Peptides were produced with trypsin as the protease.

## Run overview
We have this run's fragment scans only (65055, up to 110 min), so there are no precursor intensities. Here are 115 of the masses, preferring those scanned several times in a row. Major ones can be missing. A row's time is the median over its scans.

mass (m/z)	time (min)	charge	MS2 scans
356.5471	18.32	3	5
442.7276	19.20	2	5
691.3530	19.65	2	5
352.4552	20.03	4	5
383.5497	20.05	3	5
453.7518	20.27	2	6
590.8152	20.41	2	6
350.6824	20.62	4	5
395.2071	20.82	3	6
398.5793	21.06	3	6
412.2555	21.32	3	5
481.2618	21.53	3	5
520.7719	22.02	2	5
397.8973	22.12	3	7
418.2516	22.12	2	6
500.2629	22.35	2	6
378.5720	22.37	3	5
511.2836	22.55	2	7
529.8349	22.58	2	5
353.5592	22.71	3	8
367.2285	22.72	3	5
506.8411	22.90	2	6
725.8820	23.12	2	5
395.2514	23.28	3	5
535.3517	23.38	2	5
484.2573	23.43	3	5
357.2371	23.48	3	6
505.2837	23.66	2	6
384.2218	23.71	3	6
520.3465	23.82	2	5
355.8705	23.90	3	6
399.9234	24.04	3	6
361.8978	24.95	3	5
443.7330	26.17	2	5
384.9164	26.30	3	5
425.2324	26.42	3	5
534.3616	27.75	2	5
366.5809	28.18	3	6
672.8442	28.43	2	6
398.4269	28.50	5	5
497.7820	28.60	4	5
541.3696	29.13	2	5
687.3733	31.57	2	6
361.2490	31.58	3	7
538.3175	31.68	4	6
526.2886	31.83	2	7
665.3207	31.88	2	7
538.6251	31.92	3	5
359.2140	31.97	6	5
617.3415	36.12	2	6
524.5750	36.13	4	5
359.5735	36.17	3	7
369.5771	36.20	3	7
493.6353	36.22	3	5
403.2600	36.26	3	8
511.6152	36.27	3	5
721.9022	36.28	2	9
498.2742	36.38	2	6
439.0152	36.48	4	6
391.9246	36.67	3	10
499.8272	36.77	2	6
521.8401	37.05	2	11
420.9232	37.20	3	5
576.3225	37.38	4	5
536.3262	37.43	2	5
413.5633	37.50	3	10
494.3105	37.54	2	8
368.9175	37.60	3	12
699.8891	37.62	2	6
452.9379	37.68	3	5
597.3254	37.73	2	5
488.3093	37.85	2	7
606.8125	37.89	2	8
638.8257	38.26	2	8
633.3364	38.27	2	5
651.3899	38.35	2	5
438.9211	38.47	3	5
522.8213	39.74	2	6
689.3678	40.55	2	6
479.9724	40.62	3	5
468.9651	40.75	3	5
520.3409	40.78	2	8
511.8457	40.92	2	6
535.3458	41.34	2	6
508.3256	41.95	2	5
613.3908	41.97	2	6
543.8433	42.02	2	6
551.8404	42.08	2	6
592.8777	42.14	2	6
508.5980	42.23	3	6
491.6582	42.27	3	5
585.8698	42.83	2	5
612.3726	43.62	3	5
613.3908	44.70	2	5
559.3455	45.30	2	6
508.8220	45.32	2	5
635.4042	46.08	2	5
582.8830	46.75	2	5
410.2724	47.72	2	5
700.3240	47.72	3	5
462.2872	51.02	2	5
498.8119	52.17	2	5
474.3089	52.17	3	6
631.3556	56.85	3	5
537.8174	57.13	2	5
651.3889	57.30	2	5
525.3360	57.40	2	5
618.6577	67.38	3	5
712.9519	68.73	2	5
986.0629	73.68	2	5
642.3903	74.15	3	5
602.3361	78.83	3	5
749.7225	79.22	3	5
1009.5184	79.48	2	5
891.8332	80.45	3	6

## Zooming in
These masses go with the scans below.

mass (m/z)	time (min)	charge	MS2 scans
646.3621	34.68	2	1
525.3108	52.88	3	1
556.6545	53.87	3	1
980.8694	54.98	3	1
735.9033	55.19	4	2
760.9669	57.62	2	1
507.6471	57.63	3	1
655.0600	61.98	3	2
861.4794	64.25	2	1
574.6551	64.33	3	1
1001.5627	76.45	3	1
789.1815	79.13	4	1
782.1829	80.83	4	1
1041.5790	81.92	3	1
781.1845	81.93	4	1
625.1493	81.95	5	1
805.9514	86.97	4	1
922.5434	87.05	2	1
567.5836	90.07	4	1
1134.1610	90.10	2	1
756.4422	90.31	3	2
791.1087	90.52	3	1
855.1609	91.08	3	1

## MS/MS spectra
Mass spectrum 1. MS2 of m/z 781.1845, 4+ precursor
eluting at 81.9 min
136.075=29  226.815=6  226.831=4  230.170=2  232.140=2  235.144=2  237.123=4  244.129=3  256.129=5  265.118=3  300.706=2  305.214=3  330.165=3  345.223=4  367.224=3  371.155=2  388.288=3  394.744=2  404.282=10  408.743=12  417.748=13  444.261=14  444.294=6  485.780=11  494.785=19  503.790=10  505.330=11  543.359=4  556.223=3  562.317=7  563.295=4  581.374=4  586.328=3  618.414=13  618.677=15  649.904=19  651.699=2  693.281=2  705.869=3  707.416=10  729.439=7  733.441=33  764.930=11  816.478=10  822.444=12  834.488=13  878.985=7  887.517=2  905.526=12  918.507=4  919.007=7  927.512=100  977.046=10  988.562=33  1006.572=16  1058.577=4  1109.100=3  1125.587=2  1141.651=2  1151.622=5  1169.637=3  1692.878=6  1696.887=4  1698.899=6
Best candidate: [+304.2071]-VTLDTATYVPIDDDHK[+304.2071]WVVLGR
Reliability: very high, 99%
Lower-ranked matches: none found
Marked peaks: 927.512 is y(13)²⁺, 988.562 is b(7)-H2O, 733.441 is b(4), 136.075 is imm Y, 649.904 is y(8)²⁺, 1006.572 is b(7), 618.677 is y(13)³⁺, 834.488 is b(5), 618.414 is b(3), 905.526 is b(6), 822.444 is y(11)²⁺, 505.330 is b(2), 764.930 is y(10)²⁺, 707.416 is y(9)²⁺, 404.282 is b(1), 977.046 is y(14)²⁺, 816.478 is b(5)-H2O, 729.439 is y(6), 878.985 is y(12)²⁺, 919.007 is y(13)-NH3²⁺, 444.294 is y(4), 1151.622 is b(8)-H2O, 918.507 is y(13)-H2O²⁺, 581.374 is y(7)²⁺, 345.223 is y(3), 237.123 is internal TY-CO, 543.359 is y(5), 1058.577 is y(15)²⁺, 265.118 is internal TY, 330.165 is internal TLD, 1169.637 is b(8), 556.223 is internal PIDDD, 305.214 is whole tag, 1109.100 is y(16)²⁺, 586.328 is y(12)³⁺, 651.699 is y(14)³⁺, 887.517 is b(6)-H2O, 693.281 is internal PIDDDH, 232.140 is y(2)

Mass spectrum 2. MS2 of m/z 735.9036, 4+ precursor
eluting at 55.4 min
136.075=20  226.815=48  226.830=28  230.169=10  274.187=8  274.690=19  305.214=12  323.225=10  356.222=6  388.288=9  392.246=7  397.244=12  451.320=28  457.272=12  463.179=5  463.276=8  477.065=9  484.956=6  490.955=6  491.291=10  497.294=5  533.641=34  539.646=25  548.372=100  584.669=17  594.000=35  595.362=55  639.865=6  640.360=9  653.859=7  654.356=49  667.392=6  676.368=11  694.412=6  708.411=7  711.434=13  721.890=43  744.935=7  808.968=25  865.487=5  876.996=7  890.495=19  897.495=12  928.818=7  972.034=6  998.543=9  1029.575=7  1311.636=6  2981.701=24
Best candidate: [+304.2071]-SHLK[+304.2071]DPTTQYYTGEYPK[+304.2071]
Reliability: very high, 99%
Lower-ranked matches: none found
Marked peaks: 548.372 is y(2), 595.362 is b(5)²⁺, 594.000 is b(10)³⁺, 451.320 is y(1), 539.646 is b(9)³⁺, 808.968 is b(9)²⁺, 136.075 is imm Y, 274.690 is y(2)²⁺, 890.495 is b(10)²⁺, 711.434 is y(3), 897.495 is y(5), 397.244 is b(5)³⁺, 305.214 is whole tag, 998.543 is y(6), 463.276 is b(7)³⁺, 744.935 is b(8)²⁺, 392.246 is b(1), 972.034 is b(11)²⁺, 694.412 is b(7)²⁺, 356.222 is y(3)²⁺

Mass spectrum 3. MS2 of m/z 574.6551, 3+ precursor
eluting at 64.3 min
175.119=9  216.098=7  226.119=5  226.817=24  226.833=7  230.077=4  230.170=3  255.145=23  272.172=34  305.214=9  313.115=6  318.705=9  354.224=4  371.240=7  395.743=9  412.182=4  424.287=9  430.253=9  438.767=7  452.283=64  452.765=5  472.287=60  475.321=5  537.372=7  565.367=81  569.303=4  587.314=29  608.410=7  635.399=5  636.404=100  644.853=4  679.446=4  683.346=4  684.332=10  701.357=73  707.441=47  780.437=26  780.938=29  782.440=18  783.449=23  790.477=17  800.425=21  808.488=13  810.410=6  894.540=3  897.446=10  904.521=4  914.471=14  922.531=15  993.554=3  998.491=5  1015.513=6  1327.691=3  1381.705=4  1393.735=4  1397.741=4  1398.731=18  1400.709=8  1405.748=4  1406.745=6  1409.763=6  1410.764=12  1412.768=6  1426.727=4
Best candidate: [+304.2071]-FIAATNVNDTVPR
Reliability: very high, 99%
Lower-ranked matches: none found
Marked peaks: 636.404 is b(3), 565.367 is b(2), 701.357 is y(6), 452.283 is b(1), 472.287 is y(4), 707.441 is b(4), 272.172 is y(2), 587.314 is y(5), 255.145 is y(2)-NH3, 800.425 is y(7), 790.477 is b(5)-H2O, 922.531 is b(6), 914.471 is y(8), 808.488 is b(5), 684.332 is y(6)-NH3, 897.446 is y(8)-NH3, 424.287 is a(1), 305.214 is whole tag, 175.119 is y(1), 537.372 is a(2), 371.240 is y(3), 608.410 is a(3), 216.098 is internal TN, 1015.513 is y(9), 998.491 is y(9)-NH3, 904.521 is b(6)-H2O, 230.077 is internal ND, 683.346 is y(6)-H2O, 569.303 is y(5)-H2O, 679.446 is a(4), 894.540 is a(6)

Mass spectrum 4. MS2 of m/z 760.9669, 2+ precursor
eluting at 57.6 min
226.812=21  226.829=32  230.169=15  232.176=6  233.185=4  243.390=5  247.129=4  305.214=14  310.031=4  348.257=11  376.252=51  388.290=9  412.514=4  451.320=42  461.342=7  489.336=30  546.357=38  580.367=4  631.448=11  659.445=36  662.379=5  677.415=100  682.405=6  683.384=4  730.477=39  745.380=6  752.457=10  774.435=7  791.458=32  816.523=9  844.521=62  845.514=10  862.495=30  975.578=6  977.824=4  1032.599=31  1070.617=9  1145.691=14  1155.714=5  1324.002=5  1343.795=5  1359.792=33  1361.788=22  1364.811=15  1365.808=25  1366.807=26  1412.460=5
Best candidate: [+304.2071]-AIGIANPEK[+304.2071]
Reliability: very high, 99%
Lower-ranked matches: none found
Marked peaks: 677.415 is y(3), 844.521 is b(6), 376.252 is b(1), 451.320 is y(1), 730.477 is b(5), 546.357 is b(3), 659.445 is b(4), 791.458 is y(4), 1032.599 is y(7), 862.495 is y(5), 489.336 is b(2), 1145.691 is y(8), 305.214 is whole tag, 631.448 is a(4), 348.257 is a(1), 752.457 is parent-NH3²⁺, 816.523 is a(6), 1070.617 is b(8), 774.435 is y(4)-NH3, 461.342 is a(2), 975.578 is y(6), 580.367 is y(2)

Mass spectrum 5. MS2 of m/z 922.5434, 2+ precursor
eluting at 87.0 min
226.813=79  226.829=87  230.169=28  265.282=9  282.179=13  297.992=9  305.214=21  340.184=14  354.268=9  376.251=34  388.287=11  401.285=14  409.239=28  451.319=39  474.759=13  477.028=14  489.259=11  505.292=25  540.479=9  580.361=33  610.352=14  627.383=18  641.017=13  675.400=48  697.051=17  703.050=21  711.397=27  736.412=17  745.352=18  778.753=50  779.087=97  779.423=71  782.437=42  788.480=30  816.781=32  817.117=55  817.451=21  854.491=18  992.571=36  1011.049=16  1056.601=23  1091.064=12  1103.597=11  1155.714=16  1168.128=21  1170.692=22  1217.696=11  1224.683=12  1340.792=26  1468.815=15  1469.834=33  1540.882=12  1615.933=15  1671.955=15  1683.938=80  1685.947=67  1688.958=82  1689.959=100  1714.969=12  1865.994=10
Best candidate: [+304.2071]-AEGLITTNLPELLR
Reliability: high, 90%
Lower-ranked matches: none found
Marked peaks: 675.400 is b(4), 376.251 is b(1), 788.480 is b(5), 505.292 is b(2), 1056.601 is y(9), 305.214 is whole tag, 627.383 is y(5), 1468.815 is y(13), 401.285 is y(3), 610.352 is y(5)-NH3, 1217.696 is b(9)

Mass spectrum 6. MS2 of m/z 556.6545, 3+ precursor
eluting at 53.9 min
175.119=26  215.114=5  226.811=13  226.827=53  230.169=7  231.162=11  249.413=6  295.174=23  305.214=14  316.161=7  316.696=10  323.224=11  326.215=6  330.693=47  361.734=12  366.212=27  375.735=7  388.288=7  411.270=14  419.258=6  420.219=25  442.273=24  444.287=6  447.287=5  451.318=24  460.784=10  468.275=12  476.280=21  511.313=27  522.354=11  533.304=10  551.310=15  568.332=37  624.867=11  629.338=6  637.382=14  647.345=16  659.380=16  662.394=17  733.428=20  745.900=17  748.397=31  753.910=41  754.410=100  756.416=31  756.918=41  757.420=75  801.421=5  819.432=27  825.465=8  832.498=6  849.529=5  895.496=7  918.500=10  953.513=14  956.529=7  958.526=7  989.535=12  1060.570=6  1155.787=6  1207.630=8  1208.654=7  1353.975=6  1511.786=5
Best candidate: [+304.2071]-RFAAVATNLSTGR
Reliability: very high, 99%
Lower-ranked matches: none found
Marked peaks: 568.332 is b(8)²⁺, 748.397 is y(7), 511.313 is b(7)²⁺, 819.432 is y(8), 175.119 is y(1), 420.219 is y(4), 733.428 is b(4)-NH3, 662.394 is b(3)-NH3, 647.345 is y(6), 659.380 is b(10)-H2O²⁺, 305.214 is whole tag, 989.535 is y(10), 231.162 is b(1)²⁺, 624.867 is b(9)²⁺, 918.500 is y(9), 533.304 is y(5), 460.784 is b(6)²⁺, 1207.630 is y(12), 316.161 is y(3)-NH3, 375.735 is b(4)²⁺, 832.498 is b(5)-NH3, 1060.570 is y(11), 629.338 is y(6)-H2O, 801.421 is y(8)-H2O, 215.114 is y(2)-NH3, 849.529 is b(5)

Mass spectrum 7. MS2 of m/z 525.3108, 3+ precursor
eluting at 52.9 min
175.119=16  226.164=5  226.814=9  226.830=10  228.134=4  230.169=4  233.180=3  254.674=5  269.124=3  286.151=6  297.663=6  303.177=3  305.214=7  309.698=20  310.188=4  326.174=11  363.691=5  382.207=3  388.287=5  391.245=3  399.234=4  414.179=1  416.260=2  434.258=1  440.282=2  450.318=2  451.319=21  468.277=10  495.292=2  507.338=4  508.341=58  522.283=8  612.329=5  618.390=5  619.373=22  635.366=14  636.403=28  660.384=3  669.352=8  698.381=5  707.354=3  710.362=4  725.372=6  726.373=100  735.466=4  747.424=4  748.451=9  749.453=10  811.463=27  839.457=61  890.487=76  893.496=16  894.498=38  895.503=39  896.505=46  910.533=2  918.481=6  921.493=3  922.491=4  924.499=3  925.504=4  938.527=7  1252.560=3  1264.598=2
Best candidate: [+304.2071]-YGSGGLVQGK[+304.2071]
Reliability: very high, 99%
Lower-ranked matches: none found
Marked peaks: 726.373 is b(5), 839.457 is b(6), 508.341 is y(2), 636.403 is y(3), 811.463 is a(6), 619.373 is y(3)-NH3, 451.319 is y(1), 468.277 is b(1), 669.352 is b(4), 938.527 is b(7), 305.214 is whole tag, 612.329 is b(3), 618.390 is y(3)-H2O, 226.164 is y(1)²⁺, 698.381 is a(5), 254.674 is y(2)²⁺, 310.188 is y(3)-NH3²⁺, 735.466 is y(4), 228.134 is internal VQ, 440.282 is a(1), 910.533 is a(7)

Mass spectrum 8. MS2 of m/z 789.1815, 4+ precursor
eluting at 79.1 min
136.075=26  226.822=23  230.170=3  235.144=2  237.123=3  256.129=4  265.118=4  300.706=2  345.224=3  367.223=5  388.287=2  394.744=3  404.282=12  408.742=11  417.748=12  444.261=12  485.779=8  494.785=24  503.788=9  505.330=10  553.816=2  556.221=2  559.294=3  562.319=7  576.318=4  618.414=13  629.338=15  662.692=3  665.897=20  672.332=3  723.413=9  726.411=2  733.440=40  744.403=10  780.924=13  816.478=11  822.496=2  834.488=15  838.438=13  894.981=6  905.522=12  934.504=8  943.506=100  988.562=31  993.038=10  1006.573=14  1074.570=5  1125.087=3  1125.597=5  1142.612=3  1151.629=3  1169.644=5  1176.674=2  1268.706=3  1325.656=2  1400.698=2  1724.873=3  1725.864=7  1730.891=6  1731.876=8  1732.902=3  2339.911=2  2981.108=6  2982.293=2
Relative to scan 1, this peptide measures about 31.99 Da heavier. Shared peaks include scan 1's b(2), b(3), b(4), b(5), b(6), b(7), b(8) and y(3). Shifted by that mass, divided by the ion's charge: that scan's y(8)²⁺ to 665.897, y(9)²⁺ to 723.413, y(10)²⁺ to 780.924, y(11)²⁺ to 838.438, y(12)²⁺ to 894.981.
Best candidate: [+304.2071]-VTLDTATYVPIDDDHK[+304.2071]W[+31.9898]VVLGR
Reliability: high, 85%
Lower-ranked matches: none found
Marked peaks: 943.506 is y(13)²⁺, 733.440 is b(4), 988.562 is b(7)-H2O, 136.075 is imm Y, 665.897 is y(8)²⁺, 629.338 is y(13)³⁺, 834.488 is b(5), 1006.573 is b(7), 780.924 is y(10)²⁺, 838.438 is y(11)²⁺, 618.414 is b(3), 404.282 is b(1), 905.522 is b(6), 816.478 is b(5)-H2O, 505.330 is b(2), 993.038 is y(14)²⁺, 744.403 is y(6)-NH3, 723.413 is y(9)²⁺, 934.504 is y(13)-H2O²⁺, 894.981 is y(12)²⁺, 1074.570 is y(15)²⁺, 1125.597 is y(16)²⁺ 13C, 1169.644 is b(8), 265.118 is internal TY, 1268.706 is b(9), 559.294 is y(11)³⁺, 237.123 is internal TY-CO, 1151.629 is b(8)-H2O, 345.224 is y(3), 1125.087 is y(16)²⁺, 556.221 is internal PIDDD

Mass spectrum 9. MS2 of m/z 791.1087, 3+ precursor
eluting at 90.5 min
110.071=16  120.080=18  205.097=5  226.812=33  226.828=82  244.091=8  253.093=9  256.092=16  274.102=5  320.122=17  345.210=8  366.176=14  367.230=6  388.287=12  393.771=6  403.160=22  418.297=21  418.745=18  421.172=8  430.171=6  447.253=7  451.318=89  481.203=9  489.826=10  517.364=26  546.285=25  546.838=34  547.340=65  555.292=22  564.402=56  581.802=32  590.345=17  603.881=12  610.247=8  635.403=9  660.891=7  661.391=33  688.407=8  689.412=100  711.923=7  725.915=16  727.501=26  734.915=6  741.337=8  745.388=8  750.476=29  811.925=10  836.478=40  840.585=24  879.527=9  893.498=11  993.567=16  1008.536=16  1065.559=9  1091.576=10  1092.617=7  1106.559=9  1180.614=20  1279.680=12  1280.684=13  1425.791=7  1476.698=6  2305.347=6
Best candidate: [+304.2071]-IDGVFGDTAVVNEWLK[+304.2071]
Reliability: very high, 99%
Lower-ranked matches: none found
Marked peaks: 689.412 is b(4), 451.318 is y(1), 564.402 is y(2), 836.478 is b(5), 750.476 is y(3), 418.297 is b(1), 1180.614 is b(9), 120.080 is imm F, 590.345 is b(3), 320.122 is internal FGD, 256.092 is internal GDT-H2O, 993.567 is y(5), 1008.536 is b(7), 1280.684 is b(10) 13C, 1279.680 is b(10), 893.498 is b(6), 1091.576 is b(8)-H2O, 879.527 is y(4), 421.172 is internal FGDT, 430.171 is internal NEW, 367.230 is y(3)-NH3²⁺, 274.102 is internal GDT

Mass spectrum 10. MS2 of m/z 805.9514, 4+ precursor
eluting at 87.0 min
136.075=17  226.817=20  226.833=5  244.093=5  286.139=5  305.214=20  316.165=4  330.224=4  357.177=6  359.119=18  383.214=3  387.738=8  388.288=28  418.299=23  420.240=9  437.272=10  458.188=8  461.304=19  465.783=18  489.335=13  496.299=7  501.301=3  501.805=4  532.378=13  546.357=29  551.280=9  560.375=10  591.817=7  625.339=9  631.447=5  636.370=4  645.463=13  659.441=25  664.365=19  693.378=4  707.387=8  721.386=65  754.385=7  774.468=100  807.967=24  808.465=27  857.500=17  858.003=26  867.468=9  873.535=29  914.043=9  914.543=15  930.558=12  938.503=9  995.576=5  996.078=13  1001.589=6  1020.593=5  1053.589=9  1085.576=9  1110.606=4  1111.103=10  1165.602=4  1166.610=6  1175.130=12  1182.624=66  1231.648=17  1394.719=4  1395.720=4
Best candidate: [+304.2071]-IAGLDVGADDYLVK[+304.2071]PFALEELHAR
Reliability: very high, 99%
Lower-ranked matches: none found
Marked peaks: 774.468 is b(5), 1182.624 is y(10), 873.535 is b(6), 546.357 is b(3), 808.465 is y(11)²⁺ 13C, 858.003 is y(12)²⁺ 13C, 659.441 is b(4), 807.967 is y(11)²⁺, 418.299 is b(1), 305.214 is whole tag, 359.119 is internal GADD, 857.500 is y(12)²⁺, 1231.648 is b(10), 136.075 is imm Y, 914.543 is y(13)²⁺ 13C, 645.463 is internal LVK[+304.2071], 489.335 is b(2), 532.378 is internal VK[+304.2071], 930.558 is b(7), 1111.103 is y(16)²⁺ 13C, 867.468 is y(7), 914.043 is y(13)²⁺, 1085.576 is y(9), 625.339 is y(5), 938.503 is y(8), 496.299 is y(4), 591.817 is y(10)²⁺, 754.385 is y(6), 1166.610 is y(10)-NH3 13C, 1001.589 is b(8), 357.177 is internal AGLD, 244.093 is internal GAD, 995.576 is y(14)²⁺, 286.139 is internal GLD, 631.447 is a(4), 1110.606 is y(16)²⁺, 1165.602 is y(10)-NH3, 316.165 is internal PFA, 1395.720 is b(11) 13C, 1394.719 is b(11), 383.214 is y(3)

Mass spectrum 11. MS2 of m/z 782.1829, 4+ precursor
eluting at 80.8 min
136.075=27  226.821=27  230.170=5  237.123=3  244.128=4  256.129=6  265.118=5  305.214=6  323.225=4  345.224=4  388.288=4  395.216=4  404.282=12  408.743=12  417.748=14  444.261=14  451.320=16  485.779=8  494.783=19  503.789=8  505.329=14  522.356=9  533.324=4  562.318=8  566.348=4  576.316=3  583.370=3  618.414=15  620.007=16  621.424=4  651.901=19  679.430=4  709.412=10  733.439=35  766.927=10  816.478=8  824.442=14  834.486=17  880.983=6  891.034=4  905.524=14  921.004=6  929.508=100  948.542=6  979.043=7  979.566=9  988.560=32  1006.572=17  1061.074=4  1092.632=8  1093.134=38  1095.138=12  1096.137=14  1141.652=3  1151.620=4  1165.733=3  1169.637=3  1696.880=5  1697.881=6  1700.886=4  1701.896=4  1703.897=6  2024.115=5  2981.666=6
Against scan 1, this peptide measures about 3.99 Da heavier. Recurring here: that scan's b(2), b(3), b(4), b(5), b(6), b(7), b(8) and y(3). Shifted by that mass, divided by the ion's charge: scan 1's y(7)²⁺ to 583.370, y(8)²⁺ to 651.901, y(9)²⁺ to 709.412, y(10)²⁺ to 766.927, y(11)²⁺ to 824.442.
Best candidate: [+304.2071]-VTLDTATYVPIDDDHK[+304.2071]W[+3.9949]VVLGR
Reliability: high, 85%
Lower-ranked matches: none found
Marked peaks: 929.508 is y(13)²⁺, 733.439 is b(4), 988.560 is b(7)-H2O, 136.075 is imm Y, 651.901 is y(8)²⁺, 834.486 is b(5), 1006.572 is b(7), 620.007 is y(13)³⁺, 618.414 is b(3), 905.524 is b(6), 505.329 is b(2), 824.442 is y(11)²⁺, 404.282 is b(1), 766.927 is y(10)²⁺, 709.412 is y(9)²⁺, 816.478 is b(5)-H2O, 979.043 is y(14)²⁺, 880.983 is y(12)²⁺, 305.214 is whole tag, 265.118 is internal TY, 1151.620 is b(8)-H2O, 345.224 is y(3), 237.123 is internal TY-CO, 1169.637 is b(8), 1165.733 is y(7), 583.370 is y(7)²⁺

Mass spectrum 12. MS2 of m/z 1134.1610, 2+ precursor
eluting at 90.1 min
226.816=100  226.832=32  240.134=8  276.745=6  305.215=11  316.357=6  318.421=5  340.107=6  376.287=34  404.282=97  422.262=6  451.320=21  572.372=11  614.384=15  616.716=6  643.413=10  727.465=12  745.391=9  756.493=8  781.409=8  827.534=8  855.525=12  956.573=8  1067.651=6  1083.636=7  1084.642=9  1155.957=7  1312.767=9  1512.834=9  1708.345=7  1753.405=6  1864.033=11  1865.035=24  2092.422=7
Best candidate: [+304.2071]-VPAALAELDLDQLYK[+304.2071]
Reliability: very high, 99%
Lower-ranked matches: none found
Marked peaks: 404.282 is b(1), 376.287 is a(1), 1865.035 is y(14) 13C, 451.320 is y(1), 614.384 is y(2), 855.525 is y(4), 727.465 is y(3), 572.372 is b(3), 305.215 is whole tag, 1864.033 is y(14), 643.413 is b(4), 827.534 is b(6), 240.134 is internal PAA, 956.573 is b(7), 756.493 is b(5), 1083.636 is y(6)

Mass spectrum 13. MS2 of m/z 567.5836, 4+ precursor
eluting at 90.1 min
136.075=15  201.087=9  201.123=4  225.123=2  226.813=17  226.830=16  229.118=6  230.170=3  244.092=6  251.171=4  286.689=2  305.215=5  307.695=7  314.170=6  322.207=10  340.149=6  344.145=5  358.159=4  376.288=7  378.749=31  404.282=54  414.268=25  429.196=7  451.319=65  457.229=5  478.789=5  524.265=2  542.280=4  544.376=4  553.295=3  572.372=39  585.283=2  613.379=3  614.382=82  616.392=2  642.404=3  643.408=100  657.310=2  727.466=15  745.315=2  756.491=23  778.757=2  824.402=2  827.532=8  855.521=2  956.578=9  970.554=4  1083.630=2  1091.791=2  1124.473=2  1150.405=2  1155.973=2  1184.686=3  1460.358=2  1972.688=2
The same neutral mass as scan 12, at another charge and at about the same time. Shared peaks include scan 12's b(5), b(6), b(7), y(1), y(2), y(3), y(4) and y(6).
Best candidate: [+304.2071]-VPAALAELDLDQLYK[+304.2071]
Reliability: very high, 99%
Lower-ranked matches: none found
Marked peaks: 643.408 is b(4), 614.382 is y(2), 451.319 is y(1), 404.282 is b(1), 572.372 is b(3), 756.491 is b(5), 727.466 is y(3), 136.075 is imm Y, 956.578 is b(7), 201.087 is internal AE, 827.532 is b(6), 429.196 is internal AELD, 376.288 is a(1), 307.695 is y(2)²⁺, 314.170 is internal LAE, 229.118 is internal LD, 340.149 is internal ELD-H2O, 244.092 is internal DQ, 305.215 is whole tag, 457.229 is internal LDLD, 344.145 is internal DLD, 201.123 is internal LD-CO, 358.159 is internal ELD, 970.554 is y(5), 544.376 is a(3), 1184.686 is b(9), 553.295 is internal PAALAE, 855.521 is y(4), 1083.630 is y(6)

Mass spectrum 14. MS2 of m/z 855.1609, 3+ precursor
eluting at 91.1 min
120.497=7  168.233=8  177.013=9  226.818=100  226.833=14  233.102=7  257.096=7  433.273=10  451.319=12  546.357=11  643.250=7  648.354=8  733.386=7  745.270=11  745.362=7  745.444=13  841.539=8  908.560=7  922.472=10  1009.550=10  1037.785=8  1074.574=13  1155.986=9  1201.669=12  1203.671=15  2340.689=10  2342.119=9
Best candidate: unidentified

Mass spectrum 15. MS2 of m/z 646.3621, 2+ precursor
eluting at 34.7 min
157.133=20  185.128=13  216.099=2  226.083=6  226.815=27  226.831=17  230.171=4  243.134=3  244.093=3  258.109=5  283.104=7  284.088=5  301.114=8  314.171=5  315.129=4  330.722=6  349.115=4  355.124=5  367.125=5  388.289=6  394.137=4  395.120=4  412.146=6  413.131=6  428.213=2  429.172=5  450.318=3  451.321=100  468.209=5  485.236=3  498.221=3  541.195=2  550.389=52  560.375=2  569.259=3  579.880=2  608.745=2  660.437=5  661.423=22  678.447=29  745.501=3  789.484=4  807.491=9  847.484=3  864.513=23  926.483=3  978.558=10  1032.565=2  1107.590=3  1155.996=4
Best candidate: ALENGEQVK[+304.2071]
Reliability: very high, 99%
Lower-ranked matches: none found
Marked peaks: 451.321 is y(1), 550.389 is y(2), 678.447 is y(3), 864.513 is y(5), 661.423 is y(3)-NH3, 157.133 is a(2), 185.128 is b(2), 978.558 is y(6), 807.491 is y(4), 301.114 is internal ENG, 283.104 is internal ENG-H2O, 226.083 is internal EN-H2O, 468.209 is b(5)-NH3, 258.109 is internal EQ, 314.171 is b(3), 660.437 is y(3)-H2O, 429.172 is internal NGEQ, 315.129 is internal GEQ, 789.484 is y(4)-H2O, 1107.590 is y(7), 243.134 is internal LE, 847.484 is y(5)-NH3, 485.236 is b(5), 244.093 is internal EN, 216.099 is internal EN-CO, 428.213 is b(4)

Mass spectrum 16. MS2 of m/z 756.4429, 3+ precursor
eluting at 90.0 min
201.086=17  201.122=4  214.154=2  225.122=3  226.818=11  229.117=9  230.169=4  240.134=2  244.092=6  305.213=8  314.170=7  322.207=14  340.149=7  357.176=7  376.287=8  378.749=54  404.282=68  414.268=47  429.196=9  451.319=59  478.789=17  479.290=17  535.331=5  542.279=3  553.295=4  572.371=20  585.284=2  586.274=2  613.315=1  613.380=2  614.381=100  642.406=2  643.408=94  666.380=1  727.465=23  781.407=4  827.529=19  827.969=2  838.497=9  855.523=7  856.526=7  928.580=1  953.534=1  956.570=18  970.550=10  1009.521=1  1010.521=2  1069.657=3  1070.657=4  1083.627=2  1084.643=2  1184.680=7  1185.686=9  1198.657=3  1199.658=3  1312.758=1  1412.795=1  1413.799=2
Same neutral mass as scan 12, in a different charge state and at about the same time. The peaks in common include that scan's b(4), b(6), b(7), y(1), y(2), y(3), y(4) and y(6).
Best candidate: [+304.2071]-VPAALAELDLDQLYK[+304.2071]
Reliability: very high, 99%
Lower-ranked matches: none found
Marked peaks: 614.381 is y(2), 643.408 is b(4), 404.282 is b(1), 451.319 is y(1), 727.465 is y(3), 572.371 is b(3), 827.529 is b(6), 956.570 is b(7), 201.086 is internal AE, 970.550 is y(5), 1185.686 is b(9) 13C, 429.196 is internal AELD, 838.497 is y(4)-NH3, 229.117 is internal LD, 305.213 is whole tag, 376.287 is a(1), 856.526 is y(4) 13C, 357.176 is internal LDQ, 855.523 is y(4), 314.170 is internal LAE, 1184.680 is b(9), 244.092 is internal DQ, 201.122 is internal LD-CO, 553.295 is internal PAALAE, 1199.658 is y(7) 13C, 1198.657 is y(7), 1069.657 is b(8), 1413.799 is b(11) 13C, 1083.627 is y(6), 240.134 is internal PAA, 928.580 is a(7), 1412.795 is b(11)

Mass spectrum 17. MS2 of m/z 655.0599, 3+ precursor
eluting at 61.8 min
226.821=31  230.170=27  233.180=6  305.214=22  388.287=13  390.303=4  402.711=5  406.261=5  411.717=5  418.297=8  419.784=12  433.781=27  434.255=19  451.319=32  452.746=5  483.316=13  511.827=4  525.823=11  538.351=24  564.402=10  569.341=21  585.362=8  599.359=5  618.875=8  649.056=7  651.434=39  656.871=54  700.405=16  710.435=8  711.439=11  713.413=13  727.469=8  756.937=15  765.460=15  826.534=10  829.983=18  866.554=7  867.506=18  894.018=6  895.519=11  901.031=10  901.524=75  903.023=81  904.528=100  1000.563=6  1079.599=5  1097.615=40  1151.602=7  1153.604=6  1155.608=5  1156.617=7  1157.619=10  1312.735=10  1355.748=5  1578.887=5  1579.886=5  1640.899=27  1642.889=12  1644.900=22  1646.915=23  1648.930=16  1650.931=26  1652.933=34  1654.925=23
Best candidate: [+304.2071]-EK[+304.2071]PSFDLSK[+304.2071]
Reliability: very high, 99%
Lower-ranked matches: none found
Marked peaks: 656.871 is b(6)²⁺, 1097.615 is y(7), 651.434 is y(3), 451.319 is y(1), 433.781 is b(2)²⁺, 538.351 is y(2), 305.214 is whole tag, 434.255 is b(1), 765.460 is y(8)²⁺, 713.413 is b(7)²⁺, 525.823 is b(4)²⁺, 895.519 is y(5)-H2O, 1312.735 is b(6), 649.056 is parent-H2O³⁺, 866.554 is b(2), 1000.563 is y(6), 406.261 is a(1), 599.359 is b(5)²⁺, 1079.599 is y(7)-H2O

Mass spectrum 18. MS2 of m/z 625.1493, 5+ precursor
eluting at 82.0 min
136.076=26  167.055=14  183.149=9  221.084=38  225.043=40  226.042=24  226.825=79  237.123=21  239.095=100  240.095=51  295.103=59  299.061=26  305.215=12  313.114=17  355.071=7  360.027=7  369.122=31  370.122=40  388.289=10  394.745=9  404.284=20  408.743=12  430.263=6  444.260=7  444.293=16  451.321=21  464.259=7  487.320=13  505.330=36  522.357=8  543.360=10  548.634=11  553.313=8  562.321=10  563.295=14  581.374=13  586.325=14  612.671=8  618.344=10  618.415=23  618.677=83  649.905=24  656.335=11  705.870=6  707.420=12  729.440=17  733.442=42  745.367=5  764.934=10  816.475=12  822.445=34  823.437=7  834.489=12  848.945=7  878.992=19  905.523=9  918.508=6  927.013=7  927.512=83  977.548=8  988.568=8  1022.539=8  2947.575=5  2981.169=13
Same neutral mass as scan 1, in a different charge state and at about the same time. Shared peaks include that scan's y(8)²⁺, y(9)²⁺, y(10)²⁺, y(11)²⁺, y(12)²⁺, y(12)³⁺, y(13)²⁺ and y(13)³⁺.
Best candidate: [+304.2071]-VTLDTATYVPIDDDHK[+304.2071]WVVLGR
Reliability: very high, 99%
Lower-ranked matches: none found
Marked peaks: 927.512 is y(13)²⁺, 618.677 is y(13)³⁺, 733.442 is b(4), 505.330 is b(2), 822.445 is y(11)²⁺, 136.076 is imm Y, 649.905 is y(8)²⁺, 618.415 is b(3), 404.284 is b(1), 878.992 is y(12)²⁺, 729.440 is y(6), 444.293 is y(4), 586.325 is y(12)³⁺, 581.374 is y(7)²⁺, 487.320 is b(2)-H2O, 834.489 is b(5), 707.420 is y(9)²⁺, 816.475 is b(5)-H2O, 305.215 is whole tag, 548.634 is y(11)³⁺, 764.934 is y(10)²⁺, 543.360 is y(5), 905.523 is b(6), 988.568 is b(7)-H2O, 918.508 is y(13)-H2O²⁺

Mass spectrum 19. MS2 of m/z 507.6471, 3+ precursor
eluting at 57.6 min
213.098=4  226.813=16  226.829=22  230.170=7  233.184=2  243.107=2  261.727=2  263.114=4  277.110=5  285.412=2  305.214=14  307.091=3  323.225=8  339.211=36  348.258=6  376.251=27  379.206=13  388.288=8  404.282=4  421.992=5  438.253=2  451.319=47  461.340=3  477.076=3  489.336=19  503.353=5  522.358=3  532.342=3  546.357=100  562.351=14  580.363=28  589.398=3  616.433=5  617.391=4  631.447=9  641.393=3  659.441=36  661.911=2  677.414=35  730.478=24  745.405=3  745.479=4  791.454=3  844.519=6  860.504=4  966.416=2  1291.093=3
The same neutral mass as scan 4, at another charge and at about the same time. Recurring here: scan 4's b(3), b(4), b(5), b(6), y(1), y(2), y(3) and y(4).
Best candidate: [+304.2071]-AIGIANPEK[+304.2071]
Reliability: very high, 99%
Lower-ranked matches: none found
Marked peaks: 546.357 is b(3), 451.319 is y(1), 339.211 is y(3)²⁺, 659.441 is b(4), 677.414 is y(3), 580.363 is y(2), 376.251 is b(1), 730.478 is b(5), 489.336 is b(2), 562.351 is y(2)-H2O, 305.214 is whole tag, 631.447 is a(4), 348.258 is a(1), 844.519 is b(6), 791.454 is y(4), 461.340 is a(2)

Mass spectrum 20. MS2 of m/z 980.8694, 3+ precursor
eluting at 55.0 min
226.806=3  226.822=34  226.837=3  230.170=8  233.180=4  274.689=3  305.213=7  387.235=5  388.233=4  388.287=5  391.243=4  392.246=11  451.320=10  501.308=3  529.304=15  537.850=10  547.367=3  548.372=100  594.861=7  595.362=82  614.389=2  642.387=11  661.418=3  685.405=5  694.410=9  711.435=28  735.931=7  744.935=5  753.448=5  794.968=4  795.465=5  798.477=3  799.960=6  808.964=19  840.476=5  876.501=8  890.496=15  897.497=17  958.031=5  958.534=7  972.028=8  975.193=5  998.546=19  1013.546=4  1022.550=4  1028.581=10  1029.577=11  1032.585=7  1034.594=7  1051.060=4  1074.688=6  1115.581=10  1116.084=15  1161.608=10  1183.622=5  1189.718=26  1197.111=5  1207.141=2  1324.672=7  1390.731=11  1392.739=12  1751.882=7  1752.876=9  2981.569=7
The same neutral mass as scan 2, at another charge and at about the same time. The peaks in common include that scan's b(10)²⁺, b(11)²⁺, y(1), y(2), y(2)²⁺, y(3), y(5) and y(6).
Best candidate: [+304.2071]-SHLK[+304.2071]DPTTQYYTGEYPK[+304.2071]
Reliability: very high, 99%
Lower-ranked matches: none found
Marked peaks: 548.372 is y(2), 595.362 is b(5)²⁺, 711.435 is y(3), 1189.718 is b(5), 998.546 is y(6), 808.964 is b(9)²⁺, 897.497 is y(5), 890.496 is b(10)²⁺, 529.304 is b(2), 1116.084 is b(14)²⁺ 13C, 642.387 is b(3), 392.246 is b(1), 537.850 is b(4)²⁺, 1161.608 is y(7), 451.320 is y(1), 1115.581 is b(14)²⁺, 1752.876 is y(12) 13C, 694.410 is b(7)²⁺, 972.028 is b(11)²⁺, 305.213 is whole tag, 1751.882 is y(12), 735.931 is b(8)-H2O²⁺, 1324.672 is y(8), 799.960 is b(9)-H2O²⁺, 1074.688 is b(4), 840.476 is y(4), 685.405 is b(7)-H2O²⁺, 1197.111 is b(15)²⁺, 744.935 is b(8)²⁺, 975.193 is parent-NH3³⁺, 1051.060 is b(13)²⁺, 1013.546 is b(12)-H2O²⁺, 1022.550 is b(12)²⁺, 661.418 is internal LK[+304.2071]D, 501.308 is a(2), 798.477 is internal HLK[+304.2071]D, 274.689 is y(2)²⁺, 614.389 is a(3)

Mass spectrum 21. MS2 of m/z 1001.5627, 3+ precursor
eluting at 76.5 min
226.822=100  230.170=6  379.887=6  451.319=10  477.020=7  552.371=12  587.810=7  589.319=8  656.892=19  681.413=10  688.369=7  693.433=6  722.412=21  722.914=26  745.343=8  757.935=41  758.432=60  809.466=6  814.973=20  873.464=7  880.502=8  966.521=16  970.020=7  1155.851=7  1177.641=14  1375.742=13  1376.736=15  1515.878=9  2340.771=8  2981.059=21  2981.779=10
Best candidate: [+304.2071]-TK[+304.2071]LEMTMALPTPEAAQETK[+304.2071]
Reliability: very high, 99%
Lower-ranked matches: none found
Marked peaks: 758.432 is b(8)²⁺ 13C, 757.935 is b(8)²⁺, 722.914 is b(7)²⁺ 13C, 722.412 is b(7)²⁺, 656.892 is b(6)²⁺, 1376.736 is y(10) 13C, 1177.641 is y(8), 1375.742 is y(10), 552.371 is y(2), 451.319 is y(1), 681.413 is y(3), 589.319 is y(8)²⁺, 880.502 is y(5), 688.369 is y(10)²⁺, 809.466 is y(4)

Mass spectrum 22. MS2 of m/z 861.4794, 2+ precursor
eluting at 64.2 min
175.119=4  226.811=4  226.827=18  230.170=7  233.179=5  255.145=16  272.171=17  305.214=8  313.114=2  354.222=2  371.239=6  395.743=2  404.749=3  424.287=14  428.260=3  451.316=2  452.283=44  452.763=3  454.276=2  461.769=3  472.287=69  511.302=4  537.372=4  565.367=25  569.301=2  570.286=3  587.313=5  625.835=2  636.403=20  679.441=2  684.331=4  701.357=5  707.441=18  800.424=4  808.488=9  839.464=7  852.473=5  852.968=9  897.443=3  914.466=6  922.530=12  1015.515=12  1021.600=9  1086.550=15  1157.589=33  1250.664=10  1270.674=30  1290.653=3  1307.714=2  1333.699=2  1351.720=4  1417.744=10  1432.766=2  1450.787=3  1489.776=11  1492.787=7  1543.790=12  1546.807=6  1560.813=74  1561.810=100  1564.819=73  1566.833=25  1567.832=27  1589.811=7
Same neutral mass as scan 3, at another charge and at about the same time. Recurring here: that scan's y(2), y(3), y(4), y(5), y(6), y(7), y(8) and y(9).
Best candidate: [+304.2071]-FIAATNVNDTVPR
Reliability: very high, 99%
Lower-ranked matches: none found
Marked peaks: 472.287 is y(4), 452.283 is b(1), 1157.589 is y(11), 1270.674 is y(12), 565.367 is b(2), 636.403 is b(3), 707.441 is b(4), 272.171 is y(2), 255.145 is y(2)-NH3, 1086.550 is y(10), 424.287 is a(1), 1015.515 is y(9), 922.530 is b(6), 1250.664 is b(9), 1021.600 is b(7), 808.488 is b(5), 852.968 is parent-NH3²⁺, 305.214 is whole tag, 371.239 is y(3), 914.466 is y(8), 852.473 is parent-H2O²⁺, 701.357 is y(6), 587.313 is y(5), 1351.720 is b(10), 537.372 is a(2), 175.119 is y(1), 800.424 is y(7), 684.331 is y(6)-NH3, 1450.787 is b(11), 897.443 is y(8)-NH3, 570.286 is y(5)-NH3, 454.276 is y(4)-H2O, 569.301 is y(5)-H2O, 1432.766 is b(11)-H2O, 1333.699 is b(10)-H2O, 679.441 is a(4)

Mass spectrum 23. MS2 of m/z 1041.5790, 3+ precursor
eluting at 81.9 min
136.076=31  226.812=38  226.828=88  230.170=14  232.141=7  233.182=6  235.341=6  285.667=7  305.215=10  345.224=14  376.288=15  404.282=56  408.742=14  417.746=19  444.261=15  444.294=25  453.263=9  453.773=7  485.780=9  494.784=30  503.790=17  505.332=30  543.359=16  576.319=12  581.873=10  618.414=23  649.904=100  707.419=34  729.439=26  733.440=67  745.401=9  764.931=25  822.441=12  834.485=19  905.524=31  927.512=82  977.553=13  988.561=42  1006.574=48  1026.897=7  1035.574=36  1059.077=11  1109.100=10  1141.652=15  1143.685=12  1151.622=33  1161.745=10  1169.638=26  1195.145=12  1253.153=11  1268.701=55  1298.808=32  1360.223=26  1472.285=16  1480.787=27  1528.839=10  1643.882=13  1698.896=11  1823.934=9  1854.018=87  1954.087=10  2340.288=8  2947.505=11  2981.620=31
Best candidate: [+304.2071]-VTLDTATYVPIDDDHK[+304.2071]WVVLGR picked at isotope +1
Reliability: very high, 99%
Lower-ranked matches: none found
Marked peaks: 649.904 is y(8)²⁺, 1854.018 is y(13), 927.512 is y(13)²⁺, 733.440 is b(4), 404.282 is b(1), 1268.701 is b(9), 1006.574 is b(7), 988.561 is b(7)-H2O, 1035.574 is parent-NH3³⁺, 707.419 is y(9)²⁺, 1151.622 is b(8)-H2O, 1298.808 is y(8), 136.076 is imm Y, 905.524 is b(6), 505.332 is b(2), 729.439 is y(6), 1169.638 is b(8), 444.294 is y(4), 764.931 is y(10)²⁺, 618.414 is b(3), 834.485 is b(5), 543.359 is y(5), 376.288 is a(1), 345.224 is y(3), 1643.882 is y(11), 1195.145 is y(18)²⁺, 822.441 is y(11)²⁺, 305.215 is whole tag, 1528.839 is y(10), 1161.745 is y(7), 1109.100 is y(16)²⁺, 1823.934 is b(14), 232.141 is y(2)

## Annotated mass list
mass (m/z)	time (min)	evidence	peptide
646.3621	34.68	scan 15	ALENGEQVK[+304.2071]
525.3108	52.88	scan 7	[+304.2071]-YGSGGLVQGK[+304.2071]
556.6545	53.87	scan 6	[+304.2071]-RFAAVATNLSTGR
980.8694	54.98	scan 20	[+304.2071]-SHLK[+304.2071]DPTTQYYTGEYPK[+304.2071]
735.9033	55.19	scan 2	[+304.2071]-SHLK[+304.2071]DPTTQYYTGEYPK[+304.2071]
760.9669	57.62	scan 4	[+304.2071]-AIGIANPEK[+304.2071]
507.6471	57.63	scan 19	[+304.2071]-AIGIANPEK[+304.2071]
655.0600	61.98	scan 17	[+304.2071]-EK[+304.2071]PSFDLSK[+304.2071]
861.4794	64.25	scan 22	[+304.2071]-FIAATNVNDTVPR
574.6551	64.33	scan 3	[+304.2071]-FIAATNVNDTVPR
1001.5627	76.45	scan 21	[+304.2071]-TK[+304.2071]LEMTMALPTPEAAQETK[+304.2071]
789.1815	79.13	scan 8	[+304.2071]-VTLDTATYVPIDDDHK[+304.2071]W[+31.9898]VVLGR
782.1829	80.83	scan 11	[+304.2071]-VTLDTATYVPIDDDHK[+304.2071]W[+3.9949]VVLGR
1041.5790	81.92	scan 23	[+304.2071]-VTLDTATYVPIDDDHK[+304.2071]WVVLGR picked at isotope +1
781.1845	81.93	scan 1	[+304.2071]-VTLDTATYVPIDDDHK[+304.2071]WVVLGR
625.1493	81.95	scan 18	[+304.2071]-VTLDTATYVPIDDDHK[+304.2071]WVVLGR
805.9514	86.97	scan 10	[+304.2071]-IAGLDVGADDYLVK[+304.2071]PFALEELHAR
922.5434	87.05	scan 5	[+304.2071]-AEGLITTNLPELLR
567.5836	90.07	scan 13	[+304.2071]-VPAALAELDLDQLYK[+304.2071]
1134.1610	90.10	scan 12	[+304.2071]-VPAALAELDLDQLYK[+304.2071]
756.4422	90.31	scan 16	[+304.2071]-VPAALAELDLDQLYK[+304.2071]
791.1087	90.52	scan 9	[+304.2071]-IDGVFGDTAVVNEWLK[+304.2071]
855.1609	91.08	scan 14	unassigned